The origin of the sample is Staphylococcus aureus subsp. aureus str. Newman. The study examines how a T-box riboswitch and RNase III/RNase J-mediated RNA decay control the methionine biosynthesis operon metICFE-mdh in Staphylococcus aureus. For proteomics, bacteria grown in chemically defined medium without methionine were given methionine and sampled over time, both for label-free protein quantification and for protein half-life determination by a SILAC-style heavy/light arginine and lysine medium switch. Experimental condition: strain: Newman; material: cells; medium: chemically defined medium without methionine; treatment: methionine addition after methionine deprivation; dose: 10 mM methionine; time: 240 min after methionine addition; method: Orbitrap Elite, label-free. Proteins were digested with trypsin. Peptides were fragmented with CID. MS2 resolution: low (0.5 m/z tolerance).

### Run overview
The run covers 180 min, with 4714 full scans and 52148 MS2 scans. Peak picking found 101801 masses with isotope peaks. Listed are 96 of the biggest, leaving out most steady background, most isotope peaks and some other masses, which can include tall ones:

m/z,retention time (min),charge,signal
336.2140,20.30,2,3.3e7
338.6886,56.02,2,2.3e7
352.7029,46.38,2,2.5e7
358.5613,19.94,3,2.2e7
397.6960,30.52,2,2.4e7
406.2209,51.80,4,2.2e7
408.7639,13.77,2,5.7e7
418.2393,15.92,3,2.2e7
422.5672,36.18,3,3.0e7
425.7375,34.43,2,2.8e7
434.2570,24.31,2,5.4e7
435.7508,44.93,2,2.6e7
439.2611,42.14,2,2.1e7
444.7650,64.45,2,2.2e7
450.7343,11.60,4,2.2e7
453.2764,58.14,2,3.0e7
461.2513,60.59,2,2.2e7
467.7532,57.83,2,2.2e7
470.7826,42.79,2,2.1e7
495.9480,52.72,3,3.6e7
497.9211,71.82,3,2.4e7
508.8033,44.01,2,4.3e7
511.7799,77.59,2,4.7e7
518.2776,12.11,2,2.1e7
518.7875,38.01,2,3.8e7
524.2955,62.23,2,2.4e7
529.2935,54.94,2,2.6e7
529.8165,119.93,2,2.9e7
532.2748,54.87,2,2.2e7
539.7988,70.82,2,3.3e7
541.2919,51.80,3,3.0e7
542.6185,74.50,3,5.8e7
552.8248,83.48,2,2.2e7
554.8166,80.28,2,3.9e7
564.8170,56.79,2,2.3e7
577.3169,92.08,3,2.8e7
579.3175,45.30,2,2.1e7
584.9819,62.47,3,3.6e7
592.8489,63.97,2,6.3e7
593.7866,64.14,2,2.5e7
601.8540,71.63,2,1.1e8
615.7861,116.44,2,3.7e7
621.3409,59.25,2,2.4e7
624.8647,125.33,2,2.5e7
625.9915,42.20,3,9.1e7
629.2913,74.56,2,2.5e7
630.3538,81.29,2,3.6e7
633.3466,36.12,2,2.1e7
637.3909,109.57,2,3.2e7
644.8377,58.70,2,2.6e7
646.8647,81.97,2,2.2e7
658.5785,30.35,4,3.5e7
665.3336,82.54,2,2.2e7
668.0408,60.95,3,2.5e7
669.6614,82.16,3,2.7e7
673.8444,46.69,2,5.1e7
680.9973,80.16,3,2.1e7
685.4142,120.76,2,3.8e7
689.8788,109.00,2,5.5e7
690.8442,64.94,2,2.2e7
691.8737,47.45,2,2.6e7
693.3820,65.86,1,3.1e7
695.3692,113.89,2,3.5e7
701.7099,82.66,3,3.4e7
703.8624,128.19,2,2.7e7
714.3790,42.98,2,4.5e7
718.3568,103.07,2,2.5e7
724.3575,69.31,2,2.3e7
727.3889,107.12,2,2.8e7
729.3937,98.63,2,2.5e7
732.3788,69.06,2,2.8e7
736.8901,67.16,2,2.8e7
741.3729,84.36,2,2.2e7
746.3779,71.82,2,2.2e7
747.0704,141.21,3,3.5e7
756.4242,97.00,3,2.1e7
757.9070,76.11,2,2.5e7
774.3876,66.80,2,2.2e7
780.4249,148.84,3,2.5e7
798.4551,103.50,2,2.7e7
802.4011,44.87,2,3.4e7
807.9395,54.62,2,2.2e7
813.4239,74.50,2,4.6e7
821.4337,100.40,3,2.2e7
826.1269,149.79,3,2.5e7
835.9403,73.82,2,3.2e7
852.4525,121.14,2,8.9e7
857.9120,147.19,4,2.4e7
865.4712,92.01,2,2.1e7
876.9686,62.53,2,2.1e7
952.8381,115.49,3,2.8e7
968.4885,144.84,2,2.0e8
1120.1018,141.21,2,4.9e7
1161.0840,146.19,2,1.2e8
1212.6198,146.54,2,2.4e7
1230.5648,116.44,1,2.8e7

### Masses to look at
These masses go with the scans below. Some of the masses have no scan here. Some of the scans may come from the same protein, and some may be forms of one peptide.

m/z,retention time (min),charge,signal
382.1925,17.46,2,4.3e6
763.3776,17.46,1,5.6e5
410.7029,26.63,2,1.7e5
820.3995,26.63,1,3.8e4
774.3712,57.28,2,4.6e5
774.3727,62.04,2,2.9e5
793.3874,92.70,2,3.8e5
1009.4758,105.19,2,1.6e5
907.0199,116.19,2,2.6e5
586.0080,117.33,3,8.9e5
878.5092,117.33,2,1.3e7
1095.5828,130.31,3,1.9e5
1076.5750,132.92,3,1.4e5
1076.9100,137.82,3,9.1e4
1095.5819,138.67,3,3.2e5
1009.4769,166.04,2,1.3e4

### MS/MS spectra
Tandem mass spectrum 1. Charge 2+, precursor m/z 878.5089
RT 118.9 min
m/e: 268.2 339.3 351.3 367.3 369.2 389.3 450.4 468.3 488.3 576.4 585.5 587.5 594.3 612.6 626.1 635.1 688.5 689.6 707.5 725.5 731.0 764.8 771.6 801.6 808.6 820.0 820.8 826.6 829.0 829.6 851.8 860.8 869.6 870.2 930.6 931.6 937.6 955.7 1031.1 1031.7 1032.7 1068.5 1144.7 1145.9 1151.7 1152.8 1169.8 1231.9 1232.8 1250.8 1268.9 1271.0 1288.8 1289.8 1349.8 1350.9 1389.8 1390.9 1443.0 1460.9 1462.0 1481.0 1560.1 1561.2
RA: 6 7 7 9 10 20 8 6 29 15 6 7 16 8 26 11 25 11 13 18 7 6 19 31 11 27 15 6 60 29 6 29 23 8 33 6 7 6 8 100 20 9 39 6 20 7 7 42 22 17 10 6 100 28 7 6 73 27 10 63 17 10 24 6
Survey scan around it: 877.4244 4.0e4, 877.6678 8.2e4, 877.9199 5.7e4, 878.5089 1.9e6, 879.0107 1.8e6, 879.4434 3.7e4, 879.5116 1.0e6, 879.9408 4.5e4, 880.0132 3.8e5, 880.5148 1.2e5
Possible peptides:
* VPVATGSLTELTVVLEK, almost certain
From: Glyceraldehyde-3-phosphate dehydrogenase (gapA, P0A038)
Interpreted peaks:
  268.2 a3
  339.3 a4
  367.3 b4
  389.3 y3
  450.4 b5-H2O
  468.3 b5
  488.3 y4
  587.5 y5
  594.3 b7-H2O
  612.6 b7
  688.5 y6
  689.6 y6 M+1
  707.5 b8-H2O
  725.5 b8
  731.0 y14(2+)
  771.6 y15-H2O(2+)
  801.6 y7
  808.6 b9-H2O
  820.0 y16-H2O(2+)
  826.6 b9
  829.0 y16(2+)
  869.6 parent-H2O(2+)
  930.6 y8
  931.6 y8 M+1
  937.6 b10-H2O
  955.7 b10
  1031.7 y9
  1032.7 y9 M+1
  1144.7 y10
  1145.9 y10 M+1
  1151.7 b12-H2O
  1152.8 b12-H2O M+1
  1169.8 b12
  1231.9 y11
  1232.8 y11 M+1
  1250.8 b13-H2O
  1268.9 b13
  1288.8 y12
  1289.8 y12 M+1
  1349.8 b14-H2O
  1350.9 b14-H2O M+1
  1389.8 y13
  1390.9 y13 M+1
  1460.9 y14
  1462.0 y14 M+1
  1481.0 b15
  1560.1 y15
  1561.2 y15 M+1

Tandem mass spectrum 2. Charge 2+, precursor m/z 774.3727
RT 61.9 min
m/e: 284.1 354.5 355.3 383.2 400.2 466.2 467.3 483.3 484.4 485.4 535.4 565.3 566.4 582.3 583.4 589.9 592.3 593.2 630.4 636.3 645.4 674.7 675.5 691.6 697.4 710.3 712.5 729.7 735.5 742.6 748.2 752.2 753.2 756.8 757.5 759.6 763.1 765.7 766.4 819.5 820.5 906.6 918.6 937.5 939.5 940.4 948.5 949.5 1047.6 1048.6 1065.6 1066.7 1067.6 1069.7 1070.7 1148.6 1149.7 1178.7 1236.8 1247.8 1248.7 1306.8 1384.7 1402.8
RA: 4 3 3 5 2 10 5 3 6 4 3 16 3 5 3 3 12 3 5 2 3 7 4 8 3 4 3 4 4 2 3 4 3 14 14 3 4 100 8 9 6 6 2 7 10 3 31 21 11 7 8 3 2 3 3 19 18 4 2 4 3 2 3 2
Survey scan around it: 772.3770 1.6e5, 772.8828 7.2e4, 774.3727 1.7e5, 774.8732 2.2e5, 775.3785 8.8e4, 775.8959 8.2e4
Possible peptides:
* QD(+57.02)VTVEQVNEAMK, about even
* (+57.02)-QDVTVEQVNEAMK, less likely
Localization is not certain.
From: Glyceraldehyde-3-phosphate dehydrogenase (gapA, P0A038), if the peptide is right
Interpreted peaks, taking the likeliest candidate:
  284.1 b2-NH3
  383.2 b3-NH3
  400.2 b3
  483.3 b4-H2O
  484.4 b4-NH3
  582.3 b5-H2O
  592.3 y5
  593.2 y5 M+1
  712.5 b6-NH3
  765.7 parent-H2O(2+)
  819.5 y7
  939.5 b8-NH3
  940.4 b8-NH3 M+1
  948.5 y8
  949.5 y8 M+1
  1047.6 y9
  1048.6 y9 M+1
  1070.7 b9
  1148.6 y10
  1247.8 y11
  1248.7 y11 M+1
  1384.7 b12-NH3
  1402.8 y12-NH3

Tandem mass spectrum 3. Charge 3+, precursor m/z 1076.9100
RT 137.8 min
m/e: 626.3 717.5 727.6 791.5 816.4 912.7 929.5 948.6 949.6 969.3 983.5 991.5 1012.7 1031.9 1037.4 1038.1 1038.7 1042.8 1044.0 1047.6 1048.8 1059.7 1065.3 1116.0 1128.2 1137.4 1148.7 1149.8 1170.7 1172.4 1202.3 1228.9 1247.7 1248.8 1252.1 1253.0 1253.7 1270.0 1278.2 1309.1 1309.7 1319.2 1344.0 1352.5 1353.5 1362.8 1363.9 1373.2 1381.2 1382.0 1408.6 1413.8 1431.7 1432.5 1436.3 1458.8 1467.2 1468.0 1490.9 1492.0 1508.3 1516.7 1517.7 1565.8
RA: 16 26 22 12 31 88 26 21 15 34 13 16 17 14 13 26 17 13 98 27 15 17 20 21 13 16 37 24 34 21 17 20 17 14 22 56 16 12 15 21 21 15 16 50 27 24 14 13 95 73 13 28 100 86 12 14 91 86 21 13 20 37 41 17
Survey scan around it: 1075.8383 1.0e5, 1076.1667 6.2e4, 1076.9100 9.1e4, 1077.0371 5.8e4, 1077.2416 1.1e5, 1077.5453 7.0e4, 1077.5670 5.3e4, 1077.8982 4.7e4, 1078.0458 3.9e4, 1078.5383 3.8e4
Possible peptides:
* VPVATGSLTELTVVLEKQ(+0.98)DVTVEQVNEAMK, about even
From: Glyceraldehyde-3-phosphate dehydrogenase (gapA, P0A038), if the peptide is right
Interpreted peaks:
  948.6 y8
  949.6 y8 M+1
  991.5 b19(2+)
  1044.0 y29(3+)
  1047.6 y9
  1148.7 y10
  1149.8 y10 M+1
  1202.3 y21(2+)
  1247.7 y11
  1248.8 y11 M+1
  1253.0 y22(2+)
  1270.0 b24(2+)
  1319.2 b25(2+)
  1362.8 y12
  1363.9 y12 M+1
  1381.2 y25(2+)
  1431.7 y26(2+)
  1467.2 y27(2+)
  1516.7 y28(2+)
  1565.8 y29(2+)

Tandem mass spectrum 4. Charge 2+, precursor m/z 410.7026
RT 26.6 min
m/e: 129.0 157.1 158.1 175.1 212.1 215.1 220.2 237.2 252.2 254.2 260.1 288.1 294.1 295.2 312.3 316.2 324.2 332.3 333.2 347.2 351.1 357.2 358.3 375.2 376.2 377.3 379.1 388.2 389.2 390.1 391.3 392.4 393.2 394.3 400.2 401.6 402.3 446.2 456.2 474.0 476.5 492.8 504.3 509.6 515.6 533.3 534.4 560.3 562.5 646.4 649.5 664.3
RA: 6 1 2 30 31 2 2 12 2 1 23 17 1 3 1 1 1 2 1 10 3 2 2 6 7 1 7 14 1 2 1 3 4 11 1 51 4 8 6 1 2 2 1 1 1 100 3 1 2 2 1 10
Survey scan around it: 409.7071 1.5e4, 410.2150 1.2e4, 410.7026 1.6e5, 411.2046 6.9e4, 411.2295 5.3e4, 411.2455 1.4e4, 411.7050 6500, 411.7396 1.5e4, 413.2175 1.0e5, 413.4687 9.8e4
Possible peptides:
* (+57.02)-VMSVGDR, highly likely
From: Glyceraldehyde-3-phosphate dehydrogenase (gapA, P0A038)
Interpreted peaks:
  129.0 a1
  158.1 y1-NH3
  175.1 y1
  260.1 a2
  288.1 b2
  347.2 y3 or a3
  357.2 b3-H2O
  375.2 b3
  401.6 parent-H2O(2+)
  446.2 y4
  456.2 b4-H2O
  533.3 y5
  534.4 y5 M+1
  664.3 y6

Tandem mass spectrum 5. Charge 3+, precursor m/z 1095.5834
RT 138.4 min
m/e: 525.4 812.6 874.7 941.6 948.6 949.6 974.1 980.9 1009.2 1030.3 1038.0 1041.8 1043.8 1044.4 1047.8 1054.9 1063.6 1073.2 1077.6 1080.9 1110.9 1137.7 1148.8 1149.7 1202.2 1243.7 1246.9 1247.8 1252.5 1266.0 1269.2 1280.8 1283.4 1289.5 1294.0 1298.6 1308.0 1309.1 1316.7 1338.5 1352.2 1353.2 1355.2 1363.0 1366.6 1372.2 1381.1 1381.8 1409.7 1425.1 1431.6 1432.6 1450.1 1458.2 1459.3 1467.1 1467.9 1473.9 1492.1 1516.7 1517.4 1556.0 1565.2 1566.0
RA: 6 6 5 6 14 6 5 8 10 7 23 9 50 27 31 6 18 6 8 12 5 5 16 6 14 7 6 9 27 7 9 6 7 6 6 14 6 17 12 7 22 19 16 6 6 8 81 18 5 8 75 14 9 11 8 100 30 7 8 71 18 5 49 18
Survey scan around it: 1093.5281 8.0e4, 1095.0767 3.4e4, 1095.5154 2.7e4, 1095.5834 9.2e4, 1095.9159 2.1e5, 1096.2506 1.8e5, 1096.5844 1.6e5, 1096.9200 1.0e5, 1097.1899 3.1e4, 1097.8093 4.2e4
Possible peptides:
* (+57.02)-VPVATGSLTELTVVLEKQDVTVEQVNEAMK, more likely than not
From: Glyceraldehyde-3-phosphate dehydrogenase (gapA, P0A038), if the peptide is right
Interpreted peaks:
  525.4 b5
  874.7 y15(2+)
  948.6 y8
  949.6 y8 M+1
  980.9 y17(2+)
  1030.3 y18(2+)
  1043.8 y29(3+)
  1047.8 y9
  1080.9 y19(2+)
  1110.9 b21-H2O(2+)
  1148.8 y10
  1149.7 y10 M+1
  1247.8 y11
  1252.5 y22(2+)
  1308.0 b13-H2O
  1309.1 y23(2+)
  1338.5 b25-H2O(2+)
  1352.2 y24(2+)
  1381.1 y25(2+)
  1425.1 b14
  1431.6 y26(2+)
  1467.1 y27(2+)
  1473.9 y13-NH3
  1516.7 y28(2+)
  1556.0 y29-H2O(2+)
  1565.2 y29(2+)

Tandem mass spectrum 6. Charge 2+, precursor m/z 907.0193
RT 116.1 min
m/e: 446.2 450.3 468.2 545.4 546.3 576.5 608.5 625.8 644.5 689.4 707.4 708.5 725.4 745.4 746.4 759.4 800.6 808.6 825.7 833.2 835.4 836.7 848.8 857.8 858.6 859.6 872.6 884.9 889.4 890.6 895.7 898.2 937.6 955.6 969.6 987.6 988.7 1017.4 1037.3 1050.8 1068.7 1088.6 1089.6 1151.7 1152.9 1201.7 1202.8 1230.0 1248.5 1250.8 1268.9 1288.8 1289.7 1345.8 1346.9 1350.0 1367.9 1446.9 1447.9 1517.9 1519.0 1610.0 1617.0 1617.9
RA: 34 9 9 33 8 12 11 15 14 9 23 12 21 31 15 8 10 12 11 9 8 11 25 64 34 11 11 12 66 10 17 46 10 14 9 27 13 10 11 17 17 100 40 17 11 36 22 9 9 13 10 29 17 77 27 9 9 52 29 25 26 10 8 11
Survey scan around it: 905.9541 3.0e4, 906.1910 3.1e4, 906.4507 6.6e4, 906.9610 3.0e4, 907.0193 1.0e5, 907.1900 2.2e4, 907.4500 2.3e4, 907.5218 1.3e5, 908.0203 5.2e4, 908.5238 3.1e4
Possible peptides:
* VPVATGSLTELTVVLEK(+57.02), about even
* VPVATGSLTELTVVLE(+57.02)K, less likely
Localization is not certain.
From: Glyceraldehyde-3-phosphate dehydrogenase (gapA, P0A038), if the peptide is right
Interpreted peaks, taking the likeliest candidate:
  446.2 y3
  450.3 b5-H2O
  545.4 y4
  546.3 y4 M+1
  644.5 y5
  707.4 b8-H2O
  708.5 b8-H2O M+1
  725.4 b8
  745.4 y6
  746.4 y6 M+1
  759.4 y14(2+)
  857.8 y16(2+)
  858.6 y7
  859.6 y7 M+1
  898.2 parent-H2O(2+)
  937.6 b10-H2O
  955.6 b10
  987.6 y8
  988.7 y8 M+1
  1068.7 b11
  1088.6 y9
  1089.6 y9 M+1
  1151.7 b12-H2O
  1152.9 b12-H2O M+1
  1201.7 y10
  1202.8 y10 M+1
  1250.8 b13-H2O
  1268.9 b13
  1288.8 y11
  1289.7 y11 M+1
  1345.8 y12
  1346.9 y12 M+1
  1367.9 b14
  1446.9 y13
  1447.9 y13 M+1
  1517.9 y14
  1519.0 y14 M+1
  1610.0 b16
  1617.0 y15

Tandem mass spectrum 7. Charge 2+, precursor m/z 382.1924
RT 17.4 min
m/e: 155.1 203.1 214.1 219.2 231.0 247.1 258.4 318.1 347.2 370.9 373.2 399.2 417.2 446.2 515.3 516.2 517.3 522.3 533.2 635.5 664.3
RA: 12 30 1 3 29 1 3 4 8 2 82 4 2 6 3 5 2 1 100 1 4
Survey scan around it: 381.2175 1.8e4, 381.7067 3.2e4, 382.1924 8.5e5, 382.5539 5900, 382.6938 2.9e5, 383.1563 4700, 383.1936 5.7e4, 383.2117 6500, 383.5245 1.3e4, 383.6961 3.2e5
Compared with scan 4, the neutral mass is about 57.02 Da lighter. Recurring here: scan 4's y5 and y6. Shifted by that mass: that scan's b2 to 231.0, b3 to 318.1.
Possible peptides:
* VMSVGDR, almost certain
From: Glyceraldehyde-3-phosphate dehydrogenase (gapA, P0A038)
Interpreted peaks:
  203.1 a2
  231.0 b2
  318.1 b3
  347.2 y3
  373.2 parent-H2O(2+)
  399.2 b4-H2O
  417.2 b4
  515.3 y5-H2O
  516.2 y5-NH3
  517.3 y5-NH3 M+1
  533.2 y5
  664.3 y6

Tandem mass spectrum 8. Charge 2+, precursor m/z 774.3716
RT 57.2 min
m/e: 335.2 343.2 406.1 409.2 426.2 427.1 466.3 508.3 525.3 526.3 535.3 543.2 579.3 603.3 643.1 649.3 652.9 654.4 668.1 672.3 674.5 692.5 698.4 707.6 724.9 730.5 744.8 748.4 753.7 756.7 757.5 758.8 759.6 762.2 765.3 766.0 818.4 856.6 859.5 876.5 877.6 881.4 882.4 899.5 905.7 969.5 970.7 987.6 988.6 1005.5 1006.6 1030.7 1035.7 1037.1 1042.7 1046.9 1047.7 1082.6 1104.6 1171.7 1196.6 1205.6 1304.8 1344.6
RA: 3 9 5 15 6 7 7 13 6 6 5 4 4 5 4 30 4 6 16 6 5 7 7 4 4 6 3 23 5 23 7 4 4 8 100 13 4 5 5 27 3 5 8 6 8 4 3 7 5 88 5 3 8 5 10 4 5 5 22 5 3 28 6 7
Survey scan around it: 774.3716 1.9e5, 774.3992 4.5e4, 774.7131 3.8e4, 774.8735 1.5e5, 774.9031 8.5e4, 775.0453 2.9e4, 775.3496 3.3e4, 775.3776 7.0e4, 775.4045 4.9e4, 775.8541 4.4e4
Possible peptides:
* QDVTVEQVNEAM(+57.02)K, about even
* QDVTVEQVNEAMK(+57.02), less likely
Localization is not certain.
From: Glyceraldehyde-3-phosphate dehydrogenase (gapA, P0A038), if the peptide is right
Interpreted peaks, taking the likeliest candidate:
  335.2 y2
  343.2 b3
  406.1 y3
  426.2 b4-H2O
  427.1 b4-NH3
  525.3 b5-H2O
  535.3 y4
  603.3 y10(2+)
  649.3 y5
  652.9 y11(2+)
  654.4 b6-H2O
  672.3 b6
  748.4 y6
  765.3 parent-H2O(2+)
  859.5 y7-NH3
  876.5 y7
  877.6 y7 M+1
  881.4 b8-H2O
  882.4 b8-NH3
  899.5 b8
  1005.5 y8
  1006.6 y8 M+1
  1104.6 y9
  1196.6 b11-NH3
  1205.6 y10
  1304.8 y11

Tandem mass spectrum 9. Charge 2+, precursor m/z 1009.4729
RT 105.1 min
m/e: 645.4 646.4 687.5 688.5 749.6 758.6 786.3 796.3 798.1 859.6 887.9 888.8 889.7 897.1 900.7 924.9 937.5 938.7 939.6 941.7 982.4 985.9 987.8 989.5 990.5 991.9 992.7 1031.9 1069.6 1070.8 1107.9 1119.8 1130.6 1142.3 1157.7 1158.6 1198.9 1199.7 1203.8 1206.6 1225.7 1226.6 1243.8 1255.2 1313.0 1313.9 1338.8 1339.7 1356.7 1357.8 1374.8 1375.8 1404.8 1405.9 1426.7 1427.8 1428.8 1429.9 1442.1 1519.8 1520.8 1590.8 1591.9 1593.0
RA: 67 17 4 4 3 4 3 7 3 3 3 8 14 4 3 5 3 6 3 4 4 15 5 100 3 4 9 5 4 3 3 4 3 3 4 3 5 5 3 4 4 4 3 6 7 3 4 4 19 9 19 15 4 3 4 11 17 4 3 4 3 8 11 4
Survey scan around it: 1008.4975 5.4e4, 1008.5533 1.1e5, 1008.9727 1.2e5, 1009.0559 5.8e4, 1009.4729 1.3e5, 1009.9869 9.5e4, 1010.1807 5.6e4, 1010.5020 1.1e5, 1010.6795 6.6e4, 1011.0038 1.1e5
Possible peptides:
* VAAWYDNEMSYTAQ(+0.98)LVR, about even
* VAAWYDN(+0.98)EMSYTAQLVR, less likely
Localization is not certain.
From: Glyceraldehyde-3-phosphate dehydrogenase (gapA, P0A038), if the peptide is right
Interpreted peaks, taking the likeliest candidate:
  938.7 y8
  939.6 y8 M+1
  1069.6 y9
  1427.8 y12
  1590.8 y13

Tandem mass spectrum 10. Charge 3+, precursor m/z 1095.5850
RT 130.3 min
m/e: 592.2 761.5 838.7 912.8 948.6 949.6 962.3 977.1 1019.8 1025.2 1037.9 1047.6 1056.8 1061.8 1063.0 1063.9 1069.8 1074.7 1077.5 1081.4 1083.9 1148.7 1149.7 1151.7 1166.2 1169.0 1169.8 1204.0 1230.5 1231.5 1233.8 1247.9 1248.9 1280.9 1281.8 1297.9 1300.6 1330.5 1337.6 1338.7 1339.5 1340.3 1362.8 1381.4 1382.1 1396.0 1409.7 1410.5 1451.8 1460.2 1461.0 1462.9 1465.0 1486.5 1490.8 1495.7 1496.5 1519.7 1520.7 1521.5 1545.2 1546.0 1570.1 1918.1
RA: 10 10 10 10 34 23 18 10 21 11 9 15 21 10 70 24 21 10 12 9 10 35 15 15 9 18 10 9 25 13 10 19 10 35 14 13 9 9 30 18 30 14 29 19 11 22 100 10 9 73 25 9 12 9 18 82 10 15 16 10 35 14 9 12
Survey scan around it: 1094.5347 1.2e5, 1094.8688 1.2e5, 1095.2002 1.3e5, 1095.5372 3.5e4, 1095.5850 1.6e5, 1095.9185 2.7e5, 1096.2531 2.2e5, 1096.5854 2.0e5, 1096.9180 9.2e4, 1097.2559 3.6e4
Possible peptides:
* VPVATGSLTELTVVLEK(+57.02)QDVTVEQVNEAMK, more likely than not
* VPVATGSLTELTVVLE(+57.02)KQDVTVEQVNEAMK, less likely
Localization is not certain.
From: Glyceraldehyde-3-phosphate dehydrogenase (gapA, P0A038)
Interpreted peaks, taking the likeliest candidate:
  838.7 y14(2+)
  948.6 y8
  949.6 y8 M+1
  962.3 b18(2+)
  1019.8 b19(2+)
  1047.6 y9
  1063.0 y29(3+)
  1148.7 y10
  1149.7 y10 M+1
  1151.7 b12-H2O
  1230.5 y21(2+)
  1233.8 b23(2+)
  1247.9 y11
  1248.9 y11 M+1
  1280.9 y22(2+)
  1297.9 b24(2+)
  1337.6 y23(2+)
  1362.8 y12
  1409.7 y25(2+)
  1460.2 y26(2+)
  1486.5 y27-H2O(2+)
  1490.8 y13
  1495.7 y27(2+)
  1545.2 y28(2+)
  1570.1 b29(2+)
  1918.1 y16

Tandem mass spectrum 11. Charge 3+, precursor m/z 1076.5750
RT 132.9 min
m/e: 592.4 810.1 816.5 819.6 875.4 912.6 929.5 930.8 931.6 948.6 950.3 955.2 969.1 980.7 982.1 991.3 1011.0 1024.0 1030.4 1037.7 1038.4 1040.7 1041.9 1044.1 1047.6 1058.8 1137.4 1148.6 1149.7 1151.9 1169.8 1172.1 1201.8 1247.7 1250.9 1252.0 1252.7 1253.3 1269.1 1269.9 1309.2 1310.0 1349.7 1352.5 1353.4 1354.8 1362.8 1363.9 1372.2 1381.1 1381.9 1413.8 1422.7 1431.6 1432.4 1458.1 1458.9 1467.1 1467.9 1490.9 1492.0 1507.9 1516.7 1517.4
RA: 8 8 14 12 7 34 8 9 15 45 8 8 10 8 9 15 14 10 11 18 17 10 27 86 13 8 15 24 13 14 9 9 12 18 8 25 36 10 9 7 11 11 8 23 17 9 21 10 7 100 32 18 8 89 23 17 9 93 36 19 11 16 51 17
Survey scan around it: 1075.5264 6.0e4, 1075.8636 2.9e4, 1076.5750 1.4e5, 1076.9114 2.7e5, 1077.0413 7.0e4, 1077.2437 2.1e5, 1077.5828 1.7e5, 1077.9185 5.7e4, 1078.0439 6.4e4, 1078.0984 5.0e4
Possible peptides:
* VPVATGSLTELTVVLEKQDVTVEQVNEAMK, almost certain
From: Glyceraldehyde-3-phosphate dehydrogenase (gapA, P0A038)
Interpreted peaks:
  592.4 y5
  810.1 y14(2+)
  819.6 y7
  948.6 y8
  980.7 y17(2+)
  982.1 b19-H2O(2+)
  991.3 b19(2+)
  1030.4 y18(2+) or y9-NH3
  1040.7 b20(2+) or a11
  1047.6 y9
  1137.4 y20(2+)
  1148.6 y10
  1149.7 y10 M+1
  1169.8 b12
  1201.8 y21(2+)
  1247.7 y11
  1250.9 b13-H2O
  1309.2 y23(2+)
  1310.0 b25-H2O(2+)
  1352.5 y24(2+)
  1362.8 y12
  1363.9 y12 M+1
  1381.1 y25(2+)
  1431.6 y26(2+)
  1467.1 y27(2+)
  1490.9 y13
  1492.0 y13 M+1
  1516.7 y28(2+)

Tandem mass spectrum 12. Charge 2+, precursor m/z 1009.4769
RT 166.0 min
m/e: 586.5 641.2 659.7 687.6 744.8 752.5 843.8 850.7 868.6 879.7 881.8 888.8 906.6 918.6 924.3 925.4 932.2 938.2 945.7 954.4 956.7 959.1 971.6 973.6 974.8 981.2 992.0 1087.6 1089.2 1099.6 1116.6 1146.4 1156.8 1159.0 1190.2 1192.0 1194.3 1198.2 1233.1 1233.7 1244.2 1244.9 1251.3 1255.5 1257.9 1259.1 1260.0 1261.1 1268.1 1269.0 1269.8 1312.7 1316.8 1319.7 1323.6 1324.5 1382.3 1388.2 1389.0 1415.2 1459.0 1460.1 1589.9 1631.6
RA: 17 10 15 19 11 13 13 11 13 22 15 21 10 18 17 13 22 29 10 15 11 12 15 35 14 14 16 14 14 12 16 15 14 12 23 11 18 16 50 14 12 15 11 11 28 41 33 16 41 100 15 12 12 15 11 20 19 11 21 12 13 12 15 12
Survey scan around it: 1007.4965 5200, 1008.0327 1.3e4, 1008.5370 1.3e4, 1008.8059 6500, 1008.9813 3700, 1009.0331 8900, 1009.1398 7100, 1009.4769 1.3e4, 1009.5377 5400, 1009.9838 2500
Possible peptides:
* VAAWYDN(+0.98)EMSYTAQLVR, less likely
* VAAWYDNEMSYTAQLVR selected as M+1, less likely
The extra dalton could be deamidation or an isotope peak.
From: Glyceraldehyde-3-phosphate dehydrogenase (gapA, P0A038), if the peptide is right
Interpreted peaks, taking the likeliest candidate:
  586.5 y5
  687.6 y6
  850.7 y7
  1312.7 y11
  1631.6 b14

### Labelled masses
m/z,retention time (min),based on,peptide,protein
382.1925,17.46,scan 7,VMSVGDR,gapA
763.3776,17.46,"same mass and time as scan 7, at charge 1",VMSVGDR,gapA
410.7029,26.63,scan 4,(+57.02)-VMSVGDR,gapA
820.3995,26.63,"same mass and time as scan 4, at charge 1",(+57.02)-VMSVGDR,gapA
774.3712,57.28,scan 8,QDVTVEQVNEAM(+57.02)K (only a guess),"gapA, if the peptide is right"
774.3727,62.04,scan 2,QD(+57.02)VTVEQVNEAMK (uncertain),"gapA, if the peptide is right"
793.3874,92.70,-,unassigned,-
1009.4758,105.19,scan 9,VAAWYDNEMSYTAQ(+0.98)LVR (only a guess),"gapA, if the peptide is right"
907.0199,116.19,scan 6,VPVATGSLTELTVVLEK(+57.02) (only a guess),"gapA, if the peptide is right"
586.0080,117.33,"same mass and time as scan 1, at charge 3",VPVATGSLTELTVVLEK,gapA
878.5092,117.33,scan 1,VPVATGSLTELTVVLEK,gapA
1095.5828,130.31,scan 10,VPVATGSLTELTVVLEK(+57.02)QDVTVEQVNEAMK (site uncertain),gapA
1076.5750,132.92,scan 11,VPVATGSLTELTVVLEKQDVTVEQVNEAMK,gapA
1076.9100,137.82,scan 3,VPVATGSLTELTVVLEKQ(+0.98)DVTVEQVNEAMK (uncertain),"gapA, if the peptide is right"
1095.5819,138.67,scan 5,(+57.02)-VPVATGSLTELTVVLEKQDVTVEQVNEAMK (uncertain),"gapA, if the peptide is right"
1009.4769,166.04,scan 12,VAAWYDN(+0.98)EMSYTAQLVR (only a guess),"gapA, if the peptide is right"

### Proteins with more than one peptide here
- Scans 1, 4, 7, 10 and 11: 3 peptides of Glyceraldehyde-3-phosphate dehydrogenase (gapA, P0A038). These scans cover residues 235-264 and 299-305 of its 336 residues. Scans 2, 3, 5, 6, 8, 9 and 12 may belong here too.